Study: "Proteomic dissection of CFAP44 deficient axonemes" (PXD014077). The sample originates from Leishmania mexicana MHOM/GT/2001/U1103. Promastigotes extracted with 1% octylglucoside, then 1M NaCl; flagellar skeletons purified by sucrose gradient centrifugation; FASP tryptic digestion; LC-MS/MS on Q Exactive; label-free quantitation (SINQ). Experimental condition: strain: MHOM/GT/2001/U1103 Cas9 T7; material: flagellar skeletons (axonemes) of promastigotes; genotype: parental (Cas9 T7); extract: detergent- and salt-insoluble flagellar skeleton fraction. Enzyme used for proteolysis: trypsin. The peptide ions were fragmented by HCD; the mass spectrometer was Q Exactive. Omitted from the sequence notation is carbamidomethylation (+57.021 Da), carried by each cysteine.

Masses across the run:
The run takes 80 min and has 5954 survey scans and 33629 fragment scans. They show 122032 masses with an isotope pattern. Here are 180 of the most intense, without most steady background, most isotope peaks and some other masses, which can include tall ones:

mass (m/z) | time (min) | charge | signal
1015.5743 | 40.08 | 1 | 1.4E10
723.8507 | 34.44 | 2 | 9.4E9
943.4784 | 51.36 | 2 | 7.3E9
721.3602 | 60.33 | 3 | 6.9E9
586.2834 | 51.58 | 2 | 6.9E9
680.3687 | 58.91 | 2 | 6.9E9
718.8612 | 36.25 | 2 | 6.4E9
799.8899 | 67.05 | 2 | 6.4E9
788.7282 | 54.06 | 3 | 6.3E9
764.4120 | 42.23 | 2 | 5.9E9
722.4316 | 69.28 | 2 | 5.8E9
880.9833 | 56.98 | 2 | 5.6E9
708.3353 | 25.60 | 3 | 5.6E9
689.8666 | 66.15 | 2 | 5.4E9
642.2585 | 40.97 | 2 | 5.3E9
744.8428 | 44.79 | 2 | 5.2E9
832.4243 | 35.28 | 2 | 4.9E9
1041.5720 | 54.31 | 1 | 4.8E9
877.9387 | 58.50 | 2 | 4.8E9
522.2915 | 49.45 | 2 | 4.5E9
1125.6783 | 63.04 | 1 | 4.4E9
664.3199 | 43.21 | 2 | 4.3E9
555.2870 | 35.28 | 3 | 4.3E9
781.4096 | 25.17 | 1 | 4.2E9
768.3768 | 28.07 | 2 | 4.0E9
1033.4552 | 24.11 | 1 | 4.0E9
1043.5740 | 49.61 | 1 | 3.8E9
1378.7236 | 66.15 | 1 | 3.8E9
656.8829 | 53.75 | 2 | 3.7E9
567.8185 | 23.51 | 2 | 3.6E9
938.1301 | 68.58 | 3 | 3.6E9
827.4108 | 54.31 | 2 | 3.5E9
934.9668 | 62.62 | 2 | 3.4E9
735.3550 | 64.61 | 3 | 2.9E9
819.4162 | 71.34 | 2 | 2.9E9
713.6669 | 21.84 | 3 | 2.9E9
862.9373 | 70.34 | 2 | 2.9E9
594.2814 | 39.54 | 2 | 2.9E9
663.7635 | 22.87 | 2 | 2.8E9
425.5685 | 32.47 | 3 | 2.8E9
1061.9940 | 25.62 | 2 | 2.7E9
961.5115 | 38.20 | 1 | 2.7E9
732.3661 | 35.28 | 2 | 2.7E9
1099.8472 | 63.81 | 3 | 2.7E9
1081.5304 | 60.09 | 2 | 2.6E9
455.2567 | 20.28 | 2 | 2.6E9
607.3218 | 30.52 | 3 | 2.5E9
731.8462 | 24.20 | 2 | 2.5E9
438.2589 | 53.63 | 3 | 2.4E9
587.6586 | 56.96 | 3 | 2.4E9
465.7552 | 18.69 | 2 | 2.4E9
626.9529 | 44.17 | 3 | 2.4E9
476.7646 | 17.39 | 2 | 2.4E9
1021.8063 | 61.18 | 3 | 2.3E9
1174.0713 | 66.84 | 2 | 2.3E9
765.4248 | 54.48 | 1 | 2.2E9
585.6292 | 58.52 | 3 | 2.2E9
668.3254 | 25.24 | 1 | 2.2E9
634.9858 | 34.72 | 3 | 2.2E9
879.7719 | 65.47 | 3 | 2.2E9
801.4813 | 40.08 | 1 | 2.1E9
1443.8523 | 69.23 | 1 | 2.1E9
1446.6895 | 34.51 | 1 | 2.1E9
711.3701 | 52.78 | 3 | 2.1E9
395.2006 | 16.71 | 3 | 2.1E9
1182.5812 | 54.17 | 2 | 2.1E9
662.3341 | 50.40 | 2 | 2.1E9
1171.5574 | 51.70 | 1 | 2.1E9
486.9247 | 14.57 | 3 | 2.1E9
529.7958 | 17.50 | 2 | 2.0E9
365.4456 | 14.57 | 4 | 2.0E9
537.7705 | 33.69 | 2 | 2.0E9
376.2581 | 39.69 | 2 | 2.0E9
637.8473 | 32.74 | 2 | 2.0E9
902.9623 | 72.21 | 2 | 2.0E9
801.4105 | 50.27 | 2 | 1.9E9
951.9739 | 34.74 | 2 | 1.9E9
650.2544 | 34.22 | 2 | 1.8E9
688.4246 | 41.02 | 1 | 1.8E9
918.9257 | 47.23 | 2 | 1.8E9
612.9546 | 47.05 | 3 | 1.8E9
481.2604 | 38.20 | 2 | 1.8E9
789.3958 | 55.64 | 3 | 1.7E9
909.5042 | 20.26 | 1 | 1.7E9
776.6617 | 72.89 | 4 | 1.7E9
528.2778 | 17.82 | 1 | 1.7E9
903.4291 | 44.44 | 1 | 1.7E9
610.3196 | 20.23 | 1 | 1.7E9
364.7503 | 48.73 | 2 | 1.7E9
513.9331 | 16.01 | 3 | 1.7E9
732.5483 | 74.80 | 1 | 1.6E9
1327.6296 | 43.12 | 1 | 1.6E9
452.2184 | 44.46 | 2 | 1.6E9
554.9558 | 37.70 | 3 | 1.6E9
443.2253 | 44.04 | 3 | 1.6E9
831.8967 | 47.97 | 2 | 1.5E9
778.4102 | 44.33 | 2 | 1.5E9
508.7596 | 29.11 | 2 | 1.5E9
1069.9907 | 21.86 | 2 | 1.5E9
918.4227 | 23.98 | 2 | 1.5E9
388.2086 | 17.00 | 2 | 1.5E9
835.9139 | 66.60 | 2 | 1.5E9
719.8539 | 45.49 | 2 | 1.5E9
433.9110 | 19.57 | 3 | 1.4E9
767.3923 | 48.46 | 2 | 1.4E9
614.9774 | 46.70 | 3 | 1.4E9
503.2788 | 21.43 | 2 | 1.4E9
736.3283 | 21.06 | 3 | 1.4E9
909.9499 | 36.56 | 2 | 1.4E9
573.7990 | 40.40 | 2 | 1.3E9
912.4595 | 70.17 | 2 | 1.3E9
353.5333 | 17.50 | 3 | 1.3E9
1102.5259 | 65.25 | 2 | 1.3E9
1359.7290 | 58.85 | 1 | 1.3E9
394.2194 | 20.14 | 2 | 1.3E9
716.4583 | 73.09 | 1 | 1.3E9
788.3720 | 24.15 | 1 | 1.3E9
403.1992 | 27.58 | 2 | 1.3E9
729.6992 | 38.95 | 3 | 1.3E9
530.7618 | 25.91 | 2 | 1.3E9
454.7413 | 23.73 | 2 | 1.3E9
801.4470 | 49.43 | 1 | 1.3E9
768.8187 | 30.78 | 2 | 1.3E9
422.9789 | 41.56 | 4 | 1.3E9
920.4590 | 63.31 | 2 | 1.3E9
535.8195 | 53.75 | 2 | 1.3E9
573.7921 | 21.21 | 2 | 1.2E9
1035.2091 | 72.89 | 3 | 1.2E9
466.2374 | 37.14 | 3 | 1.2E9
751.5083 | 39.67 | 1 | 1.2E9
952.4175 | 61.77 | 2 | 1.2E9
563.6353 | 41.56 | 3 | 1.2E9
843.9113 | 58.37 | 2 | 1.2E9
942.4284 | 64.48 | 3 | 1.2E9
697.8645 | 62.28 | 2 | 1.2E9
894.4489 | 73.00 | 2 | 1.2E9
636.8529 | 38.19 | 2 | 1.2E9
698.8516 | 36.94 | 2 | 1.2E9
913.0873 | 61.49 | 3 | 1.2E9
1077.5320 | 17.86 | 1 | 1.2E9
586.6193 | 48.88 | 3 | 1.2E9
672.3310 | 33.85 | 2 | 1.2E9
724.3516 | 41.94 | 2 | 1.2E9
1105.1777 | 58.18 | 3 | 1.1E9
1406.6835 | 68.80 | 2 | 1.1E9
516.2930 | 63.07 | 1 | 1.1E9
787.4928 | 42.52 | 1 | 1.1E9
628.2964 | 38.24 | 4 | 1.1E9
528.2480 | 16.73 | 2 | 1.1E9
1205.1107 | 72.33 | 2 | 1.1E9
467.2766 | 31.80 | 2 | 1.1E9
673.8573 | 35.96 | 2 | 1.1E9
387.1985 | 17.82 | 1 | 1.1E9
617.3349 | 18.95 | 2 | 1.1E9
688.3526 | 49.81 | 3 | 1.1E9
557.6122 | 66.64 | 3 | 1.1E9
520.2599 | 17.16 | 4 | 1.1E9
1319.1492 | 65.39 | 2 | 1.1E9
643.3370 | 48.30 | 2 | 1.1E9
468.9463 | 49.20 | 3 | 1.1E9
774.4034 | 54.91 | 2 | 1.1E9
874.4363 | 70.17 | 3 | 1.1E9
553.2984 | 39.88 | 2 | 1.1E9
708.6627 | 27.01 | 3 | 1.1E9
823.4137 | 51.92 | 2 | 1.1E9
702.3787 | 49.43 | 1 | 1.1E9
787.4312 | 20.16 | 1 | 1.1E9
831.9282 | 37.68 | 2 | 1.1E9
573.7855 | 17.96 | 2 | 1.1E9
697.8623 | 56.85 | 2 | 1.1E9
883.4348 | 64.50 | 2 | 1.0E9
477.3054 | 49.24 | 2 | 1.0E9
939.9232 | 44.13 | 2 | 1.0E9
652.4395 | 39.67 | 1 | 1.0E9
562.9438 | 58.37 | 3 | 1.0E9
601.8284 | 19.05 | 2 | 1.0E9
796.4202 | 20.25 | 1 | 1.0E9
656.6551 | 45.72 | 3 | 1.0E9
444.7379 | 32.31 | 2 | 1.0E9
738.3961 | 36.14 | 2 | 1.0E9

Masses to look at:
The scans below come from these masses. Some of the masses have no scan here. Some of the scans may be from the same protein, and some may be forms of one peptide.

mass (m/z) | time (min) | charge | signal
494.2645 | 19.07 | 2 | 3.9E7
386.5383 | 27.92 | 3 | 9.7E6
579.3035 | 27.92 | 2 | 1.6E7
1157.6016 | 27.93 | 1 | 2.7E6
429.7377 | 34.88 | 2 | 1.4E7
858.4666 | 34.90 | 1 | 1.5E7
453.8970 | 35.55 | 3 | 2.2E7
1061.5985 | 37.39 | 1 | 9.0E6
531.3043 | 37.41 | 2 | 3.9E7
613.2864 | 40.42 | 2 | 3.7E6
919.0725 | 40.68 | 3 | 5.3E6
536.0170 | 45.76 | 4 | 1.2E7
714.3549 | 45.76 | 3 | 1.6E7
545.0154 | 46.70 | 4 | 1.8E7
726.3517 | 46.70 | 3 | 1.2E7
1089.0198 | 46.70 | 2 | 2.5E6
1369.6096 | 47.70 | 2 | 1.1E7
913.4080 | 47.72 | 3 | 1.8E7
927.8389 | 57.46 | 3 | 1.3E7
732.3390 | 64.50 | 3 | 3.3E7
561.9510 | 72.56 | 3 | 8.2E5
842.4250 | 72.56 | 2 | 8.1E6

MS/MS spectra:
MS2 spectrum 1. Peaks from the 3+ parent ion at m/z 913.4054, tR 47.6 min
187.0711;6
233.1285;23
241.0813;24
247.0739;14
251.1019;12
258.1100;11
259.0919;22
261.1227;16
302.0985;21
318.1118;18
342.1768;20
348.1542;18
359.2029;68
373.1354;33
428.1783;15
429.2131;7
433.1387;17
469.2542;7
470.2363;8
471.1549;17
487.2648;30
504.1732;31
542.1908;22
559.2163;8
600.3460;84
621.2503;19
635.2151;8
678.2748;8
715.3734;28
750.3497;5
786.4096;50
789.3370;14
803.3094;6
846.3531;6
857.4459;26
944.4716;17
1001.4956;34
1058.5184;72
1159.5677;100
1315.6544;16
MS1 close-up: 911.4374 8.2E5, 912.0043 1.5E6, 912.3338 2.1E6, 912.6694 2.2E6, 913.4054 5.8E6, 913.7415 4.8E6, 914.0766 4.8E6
Peaks accounted for:
| m/z | ion |
|---|---|
| 187.0711 | int. DA |
| 233.1285 | int. PY-CO |
| 247.0739 | b2 |
| 251.1019 | int. YS |
| 258.1100 | int. ADA |
| 261.1227 | int. PY |
| 302.0985 | int. DAD |
| 318.1118 | b3 |
| 342.1768 | y3-NH3 |
| 348.1542 | int. PYS |
| 359.2029 | y3 |
| 373.1354 | int. DADA |
| 429.2131 | int. PAPY |
| 433.1387 | b4 |
| 469.2542 | y4-H2O |
| 470.2363 | y4-NH3 |
| 487.2648 | y4 |
| 504.1732 | b5 |
| 600.3460 | y5 |
| 621.2503 | int. PYSSAD |
| 635.2151 | b6 |
| 715.3734 | y6 |
| 786.4096 | y7 |
| 803.3094 | b8 |
| 857.4459 | y8 |
| 944.4716 | y9 |
| 1001.4956 | y10 |
| 1058.5184 | y11 |
| 1159.5677 | y12 |
| 1315.6544 | y14 |
Interpretation: MDADAMPAPYSSADGVTGGSAADIQPSR [99%]
Source protein: Uncharacterized protein (LMXM_15_0260, E9AQ27)

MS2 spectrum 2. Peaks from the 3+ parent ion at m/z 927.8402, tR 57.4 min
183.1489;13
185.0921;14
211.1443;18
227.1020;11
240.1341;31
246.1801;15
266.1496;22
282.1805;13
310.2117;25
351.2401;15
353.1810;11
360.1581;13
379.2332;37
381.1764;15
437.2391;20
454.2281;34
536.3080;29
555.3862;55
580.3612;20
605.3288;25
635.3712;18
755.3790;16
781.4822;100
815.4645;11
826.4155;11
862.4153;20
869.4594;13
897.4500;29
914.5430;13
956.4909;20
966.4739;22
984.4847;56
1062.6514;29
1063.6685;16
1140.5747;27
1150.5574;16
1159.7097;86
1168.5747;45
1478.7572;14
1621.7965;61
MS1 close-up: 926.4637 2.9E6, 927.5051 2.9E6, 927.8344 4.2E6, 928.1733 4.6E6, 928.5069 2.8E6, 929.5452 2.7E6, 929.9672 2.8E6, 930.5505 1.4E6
Peaks accounted for:
| m/z | ion |
|---|---|
| 183.1489 | int. IP-CO |
| 185.0921 | int. SP |
| 211.1443 | int. IP |
| 227.1020 | int. PE |
| 240.1341 | int. PAA |
| 246.1801 | y2 |
| 266.1496 | int. PPA |
| 282.1805 | int. PAI |
| 310.2117 | int. PLV |
| 353.1810 | int. PSPA |
| 379.2332 | int. PPAI |
| 381.1764 | int. DPPA |
| 437.2391 | int. IPEP |
| 454.2281 | int. PAAVD |
| 536.3080 | int. PEPLV |
| 555.3862 | y5 |
| 580.3612 | y11++ |
| 605.3288 | int. PPAIPE |
| 635.3712 | int. PEPLVV |
| 755.3790 | b8 |
| 781.4822 | y7 |
| 826.4155 | b9 |
| 869.4594 | a10 |
| 897.4500 | b10 |
| 956.4909 | a11 |
| 966.4739 | b11-H2O |
| 984.4847 | b11 |
| 1062.6514 | y10 |
| 1140.5747 | a13 |
| 1150.5574 | b13-H2O |
| 1159.7097 | y11 |
| 1168.5747 | b13 |
| 1621.7965 | b18 |
Interpretation: GGVGVNRDAASPSPAAVDPPAIPEPLVVK with an M+1 precursor [90%]
Source protein: Uncharacterized protein (LMXM_15_0260, E9AQ27)

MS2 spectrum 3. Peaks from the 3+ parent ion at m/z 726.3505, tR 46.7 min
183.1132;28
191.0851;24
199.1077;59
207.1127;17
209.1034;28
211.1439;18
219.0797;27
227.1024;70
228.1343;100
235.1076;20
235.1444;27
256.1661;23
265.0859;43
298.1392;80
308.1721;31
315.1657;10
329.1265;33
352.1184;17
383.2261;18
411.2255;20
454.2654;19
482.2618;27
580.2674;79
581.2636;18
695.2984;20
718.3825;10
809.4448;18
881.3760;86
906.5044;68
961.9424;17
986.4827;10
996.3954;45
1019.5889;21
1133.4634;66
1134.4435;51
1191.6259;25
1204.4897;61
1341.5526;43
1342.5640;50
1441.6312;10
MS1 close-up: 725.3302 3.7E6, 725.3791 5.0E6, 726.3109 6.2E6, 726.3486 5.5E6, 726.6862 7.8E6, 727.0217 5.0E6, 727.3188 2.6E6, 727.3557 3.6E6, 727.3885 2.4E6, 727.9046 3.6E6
Peaks accounted for:
| m/z | ion |
|---|---|
| 256.1661 | b3 |
| 298.1392 | int. PEA |
| 308.1721 | int. AVH |
| 411.2255 | int. ALPE |
| 454.2654 | a5 |
| 482.2618 | b5 |
| 580.2674 | y6 |
| 695.2984 | y7 |
| 881.3760 | y8 |
| 996.3954 | y9 |
| 1133.4634 | y10 |
| 1204.4897 | y11 |
| 1341.5526 | y12 |
| 1342.5640 | y12 13C |
Interpretation: AALPEALAVHAHDWDSSSSGR [90%]
Source protein: Uncharacterized protein (LMXM_15_0260, E9AQ27)

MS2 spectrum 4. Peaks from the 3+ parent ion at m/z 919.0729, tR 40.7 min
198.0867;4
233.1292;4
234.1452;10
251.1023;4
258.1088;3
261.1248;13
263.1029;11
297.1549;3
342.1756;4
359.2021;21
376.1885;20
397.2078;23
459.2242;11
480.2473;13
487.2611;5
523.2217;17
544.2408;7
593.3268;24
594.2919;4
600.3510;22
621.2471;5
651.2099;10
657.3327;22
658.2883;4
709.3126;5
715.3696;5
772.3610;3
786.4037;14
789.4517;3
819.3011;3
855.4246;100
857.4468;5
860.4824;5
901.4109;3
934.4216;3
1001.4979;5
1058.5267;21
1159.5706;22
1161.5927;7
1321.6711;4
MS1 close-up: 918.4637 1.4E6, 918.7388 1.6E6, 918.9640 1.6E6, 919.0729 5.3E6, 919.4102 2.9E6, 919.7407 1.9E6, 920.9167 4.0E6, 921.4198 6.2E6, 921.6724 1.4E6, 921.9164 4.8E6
Peaks accounted for:
| m/z | ion |
|---|---|
| 258.1088 | int. ADA |
| 342.1756 | y3-NH3 |
| 359.2021 | y3 |
| 487.2611 | y4 |
| 600.3510 | y5 |
| 621.2471 | int. PYSSAD |
| 651.2099 | b6 |
| 715.3696 | y6 |
| 786.4037 | y7 |
| 819.3011 | b8 |
| 857.4468 | y8 |
| 1001.4979 | y10 |
| 1058.5267 | y11 |
| 1159.5706 | y12 |
Interpretation: MDADAM[+15.9949]PAPYSSADGVTGGSAADIQPSR with an M+1 precursor [60%]; or M[+15.9949]DADAMPAPYSSADGVTGGSAADIQPSR with an M+1 precursor [30%]
These differ only in where the modification sits.
Source protein: Uncharacterized protein (LMXM_15_0260, E9AQ27)

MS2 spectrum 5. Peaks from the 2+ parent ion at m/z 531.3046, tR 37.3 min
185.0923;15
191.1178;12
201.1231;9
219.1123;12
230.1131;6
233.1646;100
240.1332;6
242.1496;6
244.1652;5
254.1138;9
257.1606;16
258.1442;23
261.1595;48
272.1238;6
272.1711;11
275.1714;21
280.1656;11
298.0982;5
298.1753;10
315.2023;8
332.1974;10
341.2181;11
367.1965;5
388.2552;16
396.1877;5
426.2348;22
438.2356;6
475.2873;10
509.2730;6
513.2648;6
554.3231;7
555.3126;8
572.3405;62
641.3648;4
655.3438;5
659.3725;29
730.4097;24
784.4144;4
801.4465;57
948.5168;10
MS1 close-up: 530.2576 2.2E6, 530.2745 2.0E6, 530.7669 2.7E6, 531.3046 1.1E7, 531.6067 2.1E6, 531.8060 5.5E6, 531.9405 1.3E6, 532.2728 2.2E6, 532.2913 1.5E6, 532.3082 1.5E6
Peaks accounted for:
| m/z | ion |
|---|---|
| 185.0923 | int. SP |
| 191.1178 | int. FA-CO |
| 201.1231 | int. SL |
| 219.1123 | int. FA |
| 230.1131 | int. AAS |
| 233.1646 | a2 |
| 242.1496 | int. LQ |
| 254.1138 | int. SPS-H2O |
| 257.1606 | y2-H2O |
| 258.1442 | y2-NH3 |
| 261.1595 | b2 |
| 272.1238 | int. SPS |
| 275.1714 | y2 |
| 280.1656 | int. PSL-H2O |
| 298.1753 | int. PSL |
| 332.1974 | b3 |
| 388.2552 | y3 |
| 426.2348 | int. PSLQ |
| 475.2873 | y4 |
| 555.3126 | y5-NH3 |
| 572.3405 | y5 |
| 641.3648 | y6-H2O |
| 659.3725 | y6 |
| 730.4097 | y7 |
| 784.4144 | y8-NH3 |
| 801.4465 | y8 |
| 948.5168 | y9 |
Interpretation: LFAASPSLQK [99%]
Source protein: Uncharacterized protein (LMXM_15_0260, E9AQ27)

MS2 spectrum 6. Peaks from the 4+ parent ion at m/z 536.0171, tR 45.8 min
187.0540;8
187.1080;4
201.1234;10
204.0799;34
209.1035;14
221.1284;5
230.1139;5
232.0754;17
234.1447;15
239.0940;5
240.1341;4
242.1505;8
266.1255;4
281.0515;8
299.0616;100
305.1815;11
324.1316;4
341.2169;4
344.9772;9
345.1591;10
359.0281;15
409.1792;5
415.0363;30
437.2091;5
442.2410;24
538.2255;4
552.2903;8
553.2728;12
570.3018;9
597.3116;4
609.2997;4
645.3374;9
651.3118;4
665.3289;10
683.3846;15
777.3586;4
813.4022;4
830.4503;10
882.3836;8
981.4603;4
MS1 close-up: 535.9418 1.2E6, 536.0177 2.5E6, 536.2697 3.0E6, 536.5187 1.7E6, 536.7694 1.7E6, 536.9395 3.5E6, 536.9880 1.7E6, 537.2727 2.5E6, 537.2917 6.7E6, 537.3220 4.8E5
Peaks accounted for:
| m/z | ion |
|---|---|
| 204.0799 | a2 |
| 230.1139 | int. TGA |
| 232.0754 | b2 |
| 234.1447 | y2 |
| 305.1815 | y3 |
| 324.1316 | int. EGH |
| 345.1591 | b3 |
| 442.2410 | y4 |
| 552.2903 | y5-H2O |
| 553.2728 | y5-NH3 |
| 570.3018 | y5 |
| 683.3846 | y6 |
| 830.4503 | y7 |
| 882.3836 | b8 |
Interpretation: CALEGHVDVTGATFLQHASK [99%]
Source protein: Uncharacterized protein (LMXM_15_0260, E9AQ27)

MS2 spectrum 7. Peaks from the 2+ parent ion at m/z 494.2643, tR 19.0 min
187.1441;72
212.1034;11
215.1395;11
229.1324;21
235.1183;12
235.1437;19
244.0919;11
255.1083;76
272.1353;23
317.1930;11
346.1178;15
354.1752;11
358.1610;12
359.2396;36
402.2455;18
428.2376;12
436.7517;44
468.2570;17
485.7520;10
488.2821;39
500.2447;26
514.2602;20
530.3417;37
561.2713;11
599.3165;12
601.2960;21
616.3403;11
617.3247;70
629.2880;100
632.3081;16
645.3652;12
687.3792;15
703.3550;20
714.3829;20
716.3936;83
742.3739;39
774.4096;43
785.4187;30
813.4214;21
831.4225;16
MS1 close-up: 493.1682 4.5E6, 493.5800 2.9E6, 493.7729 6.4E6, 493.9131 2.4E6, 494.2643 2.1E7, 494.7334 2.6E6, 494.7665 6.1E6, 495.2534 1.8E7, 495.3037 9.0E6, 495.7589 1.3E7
Peaks accounted for:
| m/z | ion |
|---|---|
| 229.1324 | y2-NH3 |
| 255.1083 | b2-NH3 |
| 272.1353 | b2 |
| 354.1752 | b3-NH3 |
| 358.1610 | int. VEE |
| 359.2396 | y3 |
| 428.2376 | y7-NH3++ |
| 436.7517 | y7++ |
| 485.7520 | prec-NH3++ |
| 488.2821 | y4 |
| 500.2447 | b4 |
| 514.2602 | int. RVEE |
| 599.3165 | y5-H2O |
| 601.2960 | a5 |
| 617.3247 | y5 |
| 629.2880 | b5 |
| 714.3829 | a6 |
| 716.3936 | y6 |
| 742.3739 | b6 |
Interpretation: DRVEEIAR [99%]
Source protein: Uncharacterized protein (LMXM_15_0260, E9AQ27)

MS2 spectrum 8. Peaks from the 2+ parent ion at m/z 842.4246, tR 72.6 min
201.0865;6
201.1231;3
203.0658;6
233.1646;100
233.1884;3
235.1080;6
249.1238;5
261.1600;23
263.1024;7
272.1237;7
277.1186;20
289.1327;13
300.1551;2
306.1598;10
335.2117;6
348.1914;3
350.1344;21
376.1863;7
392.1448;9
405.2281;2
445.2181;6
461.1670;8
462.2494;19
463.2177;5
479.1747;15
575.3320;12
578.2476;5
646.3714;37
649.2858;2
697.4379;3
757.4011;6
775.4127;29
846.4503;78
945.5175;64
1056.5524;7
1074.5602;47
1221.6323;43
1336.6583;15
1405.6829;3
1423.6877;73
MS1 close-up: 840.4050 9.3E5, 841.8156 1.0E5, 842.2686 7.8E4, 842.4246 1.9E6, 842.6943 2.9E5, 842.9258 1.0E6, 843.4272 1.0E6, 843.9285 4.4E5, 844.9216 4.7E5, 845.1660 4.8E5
Peaks accounted for:
| m/z | ion |
|---|---|
| 201.0865 | int. AE |
| 201.1231 | int. IS |
| 203.0658 | int. SD |
| 233.1646 | a2 |
| 235.1080 | int. DF-CO |
| 249.1238 | int. FE-CO |
| 261.1600 | b2 |
| 263.1024 | int. DF |
| 272.1237 | int. AEA |
| 277.1186 | int. FE |
| 289.1327 | y2-NH3 |
| 300.1551 | int. EVA |
| 306.1598 | y2 |
| 348.1914 | b3 |
| 350.1344 | int. SDF |
| 376.1863 | int. FEV |
| 392.1448 | int. DFE |
| 405.2281 | y3 |
| 445.2181 | y4-NH3 |
| 462.2494 | y4 |
| 463.2177 | b4 |
| 479.1747 | int. SDFE |
| 575.3320 | y5 |
| 646.3714 | y6 |
| 757.4011 | y7-H2O |
| 775.4127 | y7 |
| 846.4503 | y8 |
| 945.5175 | y9 |
| 1056.5524 | y10-H2O |
| 1074.5602 | y10 |
| 1221.6323 | y11 |
| 1336.6583 | y12 |
| 1405.6829 | y13-H2O |
| 1423.6877 | y13 |
Interpretation: FISDFEVAEALGVMR [99%]
Source protein: Uncharacterized protein (LMXM_15_0260, E9AQ27)

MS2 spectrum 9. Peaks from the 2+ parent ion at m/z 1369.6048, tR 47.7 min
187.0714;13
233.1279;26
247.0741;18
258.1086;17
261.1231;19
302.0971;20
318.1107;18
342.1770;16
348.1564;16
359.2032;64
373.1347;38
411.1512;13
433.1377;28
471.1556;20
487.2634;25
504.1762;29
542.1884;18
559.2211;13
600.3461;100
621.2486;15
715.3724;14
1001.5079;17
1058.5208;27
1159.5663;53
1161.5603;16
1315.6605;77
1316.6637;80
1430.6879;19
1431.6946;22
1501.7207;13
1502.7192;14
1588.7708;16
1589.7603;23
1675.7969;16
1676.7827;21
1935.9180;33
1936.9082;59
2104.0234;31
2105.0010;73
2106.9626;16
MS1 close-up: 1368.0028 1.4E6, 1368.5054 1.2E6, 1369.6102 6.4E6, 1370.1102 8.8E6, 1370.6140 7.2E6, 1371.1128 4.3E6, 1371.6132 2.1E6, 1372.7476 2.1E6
The same neutral mass as scan 1, in a different charge state and at about the same time. The peaks in common include that scan's y3, y4, y5, y6, y10, y11, y12 and y14.
Peaks accounted for:
| m/z | ion |
|---|---|
| 187.0714 | int. DA |
| 233.1279 | int. PY-CO |
| 247.0741 | b2 |
| 258.1086 | int. ADA |
| 261.1231 | int. PY |
| 302.0971 | int. DAD |
| 318.1107 | b3 |
| 342.1770 | y3-NH3 |
| 348.1564 | int. PYS |
| 359.2032 | y3 |
| 373.1347 | int. DADA |
| 433.1377 | b4 |
| 487.2634 | y4 |
| 504.1762 | b5 |
| 600.3461 | y5 |
| 621.2486 | int. PYSSAD |
| 715.3724 | y6 |
| 1001.5079 | y10 |
| 1058.5208 | y11 |
| 1159.5663 | y12 |
| 1315.6605 | y14 |
| 1316.6637 | y14 13C |
| 1430.6879 | y15 |
| 1431.6946 | y15 13C |
| 1501.7207 | y16 |
| 1502.7192 | y16 13C |
| 1588.7708 | y17 |
| 1675.7969 | y18 |
| 1935.9180 | y20 |
| 1936.9082 | y20 13C |
| 2104.0234 | y22 |
Interpretation: MDADAMPAPYSSADGVTGGSAADIQPSR [99%]
Source protein: Uncharacterized protein (LMXM_15_0260, E9AQ27)

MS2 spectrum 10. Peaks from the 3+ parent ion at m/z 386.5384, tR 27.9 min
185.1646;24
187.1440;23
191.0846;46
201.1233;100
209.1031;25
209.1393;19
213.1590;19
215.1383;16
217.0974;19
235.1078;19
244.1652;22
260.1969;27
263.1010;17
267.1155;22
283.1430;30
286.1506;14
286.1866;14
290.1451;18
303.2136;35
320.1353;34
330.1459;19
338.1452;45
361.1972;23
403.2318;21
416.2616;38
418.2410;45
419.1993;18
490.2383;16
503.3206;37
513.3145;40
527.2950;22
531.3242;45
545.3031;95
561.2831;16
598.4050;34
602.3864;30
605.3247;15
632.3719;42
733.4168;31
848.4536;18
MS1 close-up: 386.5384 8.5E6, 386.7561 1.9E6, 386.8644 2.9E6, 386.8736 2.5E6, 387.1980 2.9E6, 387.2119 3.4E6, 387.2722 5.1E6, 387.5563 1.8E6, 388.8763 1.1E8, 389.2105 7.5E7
Peaks accounted for:
| m/z | ion |
|---|---|
| 191.0846 | a2 |
| 260.1969 | y2 |
| 503.3206 | y5 |
| 602.3864 | y6 |
Interpretation: SMEAHVAATLK [90%]
Source protein: Uncharacterized protein (LMXM_15_0260, E9AQ27)

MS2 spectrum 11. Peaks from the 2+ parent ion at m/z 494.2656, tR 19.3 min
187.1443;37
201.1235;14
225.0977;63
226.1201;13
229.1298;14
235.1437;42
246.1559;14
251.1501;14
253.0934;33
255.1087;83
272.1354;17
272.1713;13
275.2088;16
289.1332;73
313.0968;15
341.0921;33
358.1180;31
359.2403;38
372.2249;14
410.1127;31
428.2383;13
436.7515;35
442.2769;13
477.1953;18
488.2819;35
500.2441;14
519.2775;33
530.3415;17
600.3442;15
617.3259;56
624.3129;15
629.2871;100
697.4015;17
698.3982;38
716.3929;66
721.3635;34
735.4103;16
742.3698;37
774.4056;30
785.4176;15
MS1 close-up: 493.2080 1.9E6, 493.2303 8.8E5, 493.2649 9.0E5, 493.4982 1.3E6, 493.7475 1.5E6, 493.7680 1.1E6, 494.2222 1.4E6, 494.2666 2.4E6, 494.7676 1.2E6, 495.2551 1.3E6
The same precursor as scan 7 and at about the same time. Recurring here: scan 7's b4, b5, b6, y3, y4, y5, y6 and y7++.
Peaks accounted for:
| m/z | ion |
|---|---|
| 229.1298 | y2-NH3 |
| 246.1559 | y2 |
| 255.1087 | b2-NH3 |
| 272.1354 | b2 |
| 359.2403 | y3 |
| 428.2383 | y7-NH3++ |
| 436.7515 | y7++ |
| 488.2819 | y4 |
| 500.2441 | b4 |
| 617.3259 | y5 |
| 629.2871 | b5 |
| 716.3929 | y6 |
| 742.3698 | b6 |
Interpretation: DRVEEIAR [99%]
Source protein: Uncharacterized protein (LMXM_15_0260, E9AQ27)

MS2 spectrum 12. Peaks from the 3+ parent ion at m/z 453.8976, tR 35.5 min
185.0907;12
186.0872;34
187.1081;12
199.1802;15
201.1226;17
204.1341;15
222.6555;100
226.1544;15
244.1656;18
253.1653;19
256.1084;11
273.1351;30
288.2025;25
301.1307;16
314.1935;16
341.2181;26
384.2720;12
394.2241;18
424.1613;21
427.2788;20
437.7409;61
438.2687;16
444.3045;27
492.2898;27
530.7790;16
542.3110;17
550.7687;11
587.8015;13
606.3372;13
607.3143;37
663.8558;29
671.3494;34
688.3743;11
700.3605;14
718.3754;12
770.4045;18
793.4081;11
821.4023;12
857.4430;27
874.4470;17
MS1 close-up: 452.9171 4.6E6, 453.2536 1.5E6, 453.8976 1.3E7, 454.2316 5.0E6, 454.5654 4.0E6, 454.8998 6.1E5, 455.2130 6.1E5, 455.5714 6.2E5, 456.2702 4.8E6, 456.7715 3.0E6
Peaks accounted for:
| m/z | ion |
|---|---|
| 186.0872 | b2 |
| 187.1081 | int. SV |
| 222.6555 | y3++ |
| 273.1351 | int. NW-CO |
| 301.1307 | int. NW |
| 314.1935 | y2-NH3 |
| 394.2241 | y6++ |
| 427.2788 | y3-NH3 |
| 437.7409 | y7++ |
| 444.3045 | y3 |
| 530.7790 | y8++ |
| 587.8015 | y9++ |
| 671.3494 | y5-NH3 |
| 688.3743 | y5 |
| 857.4430 | y7-NH3 |
Interpretation: ANNWSVEDIRR [99%]
Source protein: Uncharacterized protein (LMXM_15_0260, E9AQ27)

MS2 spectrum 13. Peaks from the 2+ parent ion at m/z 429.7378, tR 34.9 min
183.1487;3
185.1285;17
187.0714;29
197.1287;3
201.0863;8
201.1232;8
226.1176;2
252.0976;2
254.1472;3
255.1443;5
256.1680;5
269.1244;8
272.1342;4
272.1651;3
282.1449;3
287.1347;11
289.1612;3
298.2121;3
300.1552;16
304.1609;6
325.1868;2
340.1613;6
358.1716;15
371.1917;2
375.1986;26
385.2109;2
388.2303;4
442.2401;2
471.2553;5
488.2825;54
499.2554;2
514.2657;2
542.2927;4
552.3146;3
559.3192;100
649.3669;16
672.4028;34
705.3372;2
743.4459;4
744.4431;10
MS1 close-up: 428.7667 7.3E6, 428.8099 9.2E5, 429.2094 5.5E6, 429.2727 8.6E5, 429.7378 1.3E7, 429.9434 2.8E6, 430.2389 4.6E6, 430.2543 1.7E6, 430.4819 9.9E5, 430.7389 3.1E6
Peaks accounted for:
| m/z | ion |
|---|---|
| 185.1285 | int. AL |
| 187.0714 | b2 |
| 201.0863 | int. AE |
| 282.1449 | b3-H2O |
| 287.1347 | y2-NH3 |
| 298.2121 | int. LAL |
| 300.1552 | b3 |
| 304.1609 | y2 |
| 358.1716 | y3-NH3 |
| 371.1917 | b4 |
| 375.1986 | y3 |
| 385.2109 | int. ALAE |
| 471.2553 | y4-NH3 |
| 488.2825 | y4 |
| 542.2927 | y5-NH3 |
| 559.3192 | y5 |
| 672.4028 | y6 |
| 743.4459 | y7 |
Interpretation: DALALAER [99%]
Source protein: Uncharacterized protein (LMXM_15_0260, E9AQ27)

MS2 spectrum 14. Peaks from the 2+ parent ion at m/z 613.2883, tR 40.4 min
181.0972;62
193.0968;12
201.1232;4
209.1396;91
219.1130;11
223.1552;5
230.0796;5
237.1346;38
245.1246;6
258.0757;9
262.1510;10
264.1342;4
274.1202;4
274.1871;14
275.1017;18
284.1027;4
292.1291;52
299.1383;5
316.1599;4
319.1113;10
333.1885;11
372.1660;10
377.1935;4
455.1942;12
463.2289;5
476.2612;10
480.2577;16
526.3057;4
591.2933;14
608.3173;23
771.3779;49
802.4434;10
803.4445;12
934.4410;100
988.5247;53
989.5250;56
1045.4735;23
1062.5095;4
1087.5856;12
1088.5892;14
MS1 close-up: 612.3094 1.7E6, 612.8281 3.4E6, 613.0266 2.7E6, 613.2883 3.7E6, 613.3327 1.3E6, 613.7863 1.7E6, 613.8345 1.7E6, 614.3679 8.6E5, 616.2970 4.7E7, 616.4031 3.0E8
Peaks accounted for:
| m/z | ion |
|---|---|
| 219.1130 | int. FA |
| 245.1246 | y2-NH3 |
| 262.1510 | y2 |
| 264.1342 | a2 |
| 274.1202 | b2-H2O |
| 275.1017 | b2-NH3 |
| 292.1291 | b2 |
| 316.1599 | y3-NH3 |
| 333.1885 | y3 |
| 377.1935 | y6-H2O++ |
| 455.1942 | b3 |
| 463.2289 | y4-NH3 |
| 480.2577 | y4 |
| 591.2933 | y5-NH3 |
| 608.3173 | y5 |
| 771.3779 | y6 |
| 934.4410 | y7 |
| 1045.4735 | y8-NH3 |
| 1062.5095 | y8 |
Interpretation: YQYYQFASR [99%]
Source protein: CNNM transmembrane domain-containing protein (LMXM_18_0140, E9ARF1)

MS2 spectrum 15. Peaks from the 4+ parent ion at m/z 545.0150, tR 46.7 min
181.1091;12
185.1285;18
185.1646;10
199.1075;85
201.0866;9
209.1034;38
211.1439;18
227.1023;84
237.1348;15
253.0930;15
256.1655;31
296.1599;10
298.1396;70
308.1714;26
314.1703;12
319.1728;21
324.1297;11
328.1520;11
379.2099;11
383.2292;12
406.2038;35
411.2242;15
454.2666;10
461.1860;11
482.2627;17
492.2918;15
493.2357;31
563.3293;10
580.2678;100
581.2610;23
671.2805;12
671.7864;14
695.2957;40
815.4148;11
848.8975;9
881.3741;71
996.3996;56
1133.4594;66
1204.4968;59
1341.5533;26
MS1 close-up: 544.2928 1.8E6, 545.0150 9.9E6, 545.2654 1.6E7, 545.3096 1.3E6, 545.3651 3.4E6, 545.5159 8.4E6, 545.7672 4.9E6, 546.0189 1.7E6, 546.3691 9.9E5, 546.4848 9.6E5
Same neutral mass as scan 3, in a different charge state and at about the same time. The peaks in common include that scan's b5, y6, y7, y8, y9, y10, y11 and y12.
Peaks accounted for:
| m/z | ion |
|---|---|
| 181.1091 | int. HA-CO |
| 185.1285 | int. AL |
| 199.1075 | int. PE-CO |
| 201.0866 | int. EA |
| 209.1034 | int. HA |
| 211.1439 | int. LP |
| 227.1023 | int. PE |
| 237.1348 | int. VH |
| 253.0930 | int. HD |
| 256.1655 | b3 |
| 296.1599 | int. EAL-H2O |
| 298.1396 | int. PEA |
| 308.1714 | int. AVH |
| 314.1703 | int. EAL |
| 319.1728 | y3 |
| 324.1297 | int. AHD |
| 379.2099 | int. AVHA |
| 406.2038 | y4 |
| 411.2242 | int. ALPE |
| 454.2666 | a5 |
| 461.1860 | int. HAHD |
| 482.2627 | b5 |
| 493.2357 | y5 |
| 580.2678 | y6 |
| 671.2805 | y12++ |
| 671.7864 | y12++ 13C |
| 695.2957 | y7 |
| 881.3741 | y8 |
| 996.3996 | y9 |
| 1133.4594 | y10 |
| 1204.4968 | y11 |
| 1341.5533 | y12 |
Interpretation: AALPEALAVHAHDWDSSSSGR [99%]
Source protein: Uncharacterized protein (LMXM_15_0260, E9AQ27)

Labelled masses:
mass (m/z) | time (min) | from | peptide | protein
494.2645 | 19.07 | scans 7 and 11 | DRVEEIAR | Uncharacterized protein (E9AQ27)
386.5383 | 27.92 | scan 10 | SMEAHVAATLK | Uncharacterized protein (E9AQ27)
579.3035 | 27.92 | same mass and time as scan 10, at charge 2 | SMEAHVAATLK | Uncharacterized protein (E9AQ27)
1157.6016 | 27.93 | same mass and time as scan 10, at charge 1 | SMEAHVAATLK | Uncharacterized protein (E9AQ27)
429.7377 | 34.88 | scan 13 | DALALAER | Uncharacterized protein (E9AQ27)
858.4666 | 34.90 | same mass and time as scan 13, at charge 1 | DALALAER | Uncharacterized protein (E9AQ27)
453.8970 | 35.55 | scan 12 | ANNWSVEDIRR | Uncharacterized protein (E9AQ27)
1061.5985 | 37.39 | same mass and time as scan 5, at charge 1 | LFAASPSLQK | Uncharacterized protein (E9AQ27)
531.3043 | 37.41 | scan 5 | LFAASPSLQK | Uncharacterized protein (E9AQ27)
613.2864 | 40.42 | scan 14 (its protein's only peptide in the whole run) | YQYYQFASR | CNNM transmembrane domain-containing protein (E9ARF1) (rests on one peptide)
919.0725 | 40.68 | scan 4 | MDADAM[+15.9949]PAPYSSADGVTGGSAADIQPSR with an M+1 precursor (site uncertain) | Uncharacterized protein (E9AQ27)
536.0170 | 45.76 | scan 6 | CALEGHVDVTGATFLQHASK | Uncharacterized protein (E9AQ27)
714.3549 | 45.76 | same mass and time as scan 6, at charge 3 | CALEGHVDVTGATFLQHASK | Uncharacterized protein (E9AQ27)
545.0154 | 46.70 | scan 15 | AALPEALAVHAHDWDSSSSGR | Uncharacterized protein (E9AQ27)
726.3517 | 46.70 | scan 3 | AALPEALAVHAHDWDSSSSGR | Uncharacterized protein (E9AQ27)
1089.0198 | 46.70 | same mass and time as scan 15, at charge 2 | AALPEALAVHAHDWDSSSSGR | Uncharacterized protein (E9AQ27)
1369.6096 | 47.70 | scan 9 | MDADAMPAPYSSADGVTGGSAADIQPSR | Uncharacterized protein (E9AQ27)
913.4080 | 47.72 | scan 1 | MDADAMPAPYSSADGVTGGSAADIQPSR | Uncharacterized protein (E9AQ27)
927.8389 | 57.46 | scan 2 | GGVGVNRDAASPSPAAVDPPAIPEPLVVK with an M+1 precursor | Uncharacterized protein (E9AQ27)
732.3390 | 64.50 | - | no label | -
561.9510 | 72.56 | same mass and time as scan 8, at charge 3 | FISDFEVAEALGVMR | Uncharacterized protein (E9AQ27)
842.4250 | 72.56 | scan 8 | FISDFEVAEALGVMR | Uncharacterized protein (E9AQ27)

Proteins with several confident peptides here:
- Scans 1, 2, 3, 4, 5, 6, 7, 8, 9, 10, 11, 12, 13 and 15: 10 peptides of Uncharacterized protein (LMXM_15_0260, E9AQ27). These scans cover residues 185-195, 240-273, 313-333, 344-361, 375-394 and 400-456 of its 480 residues.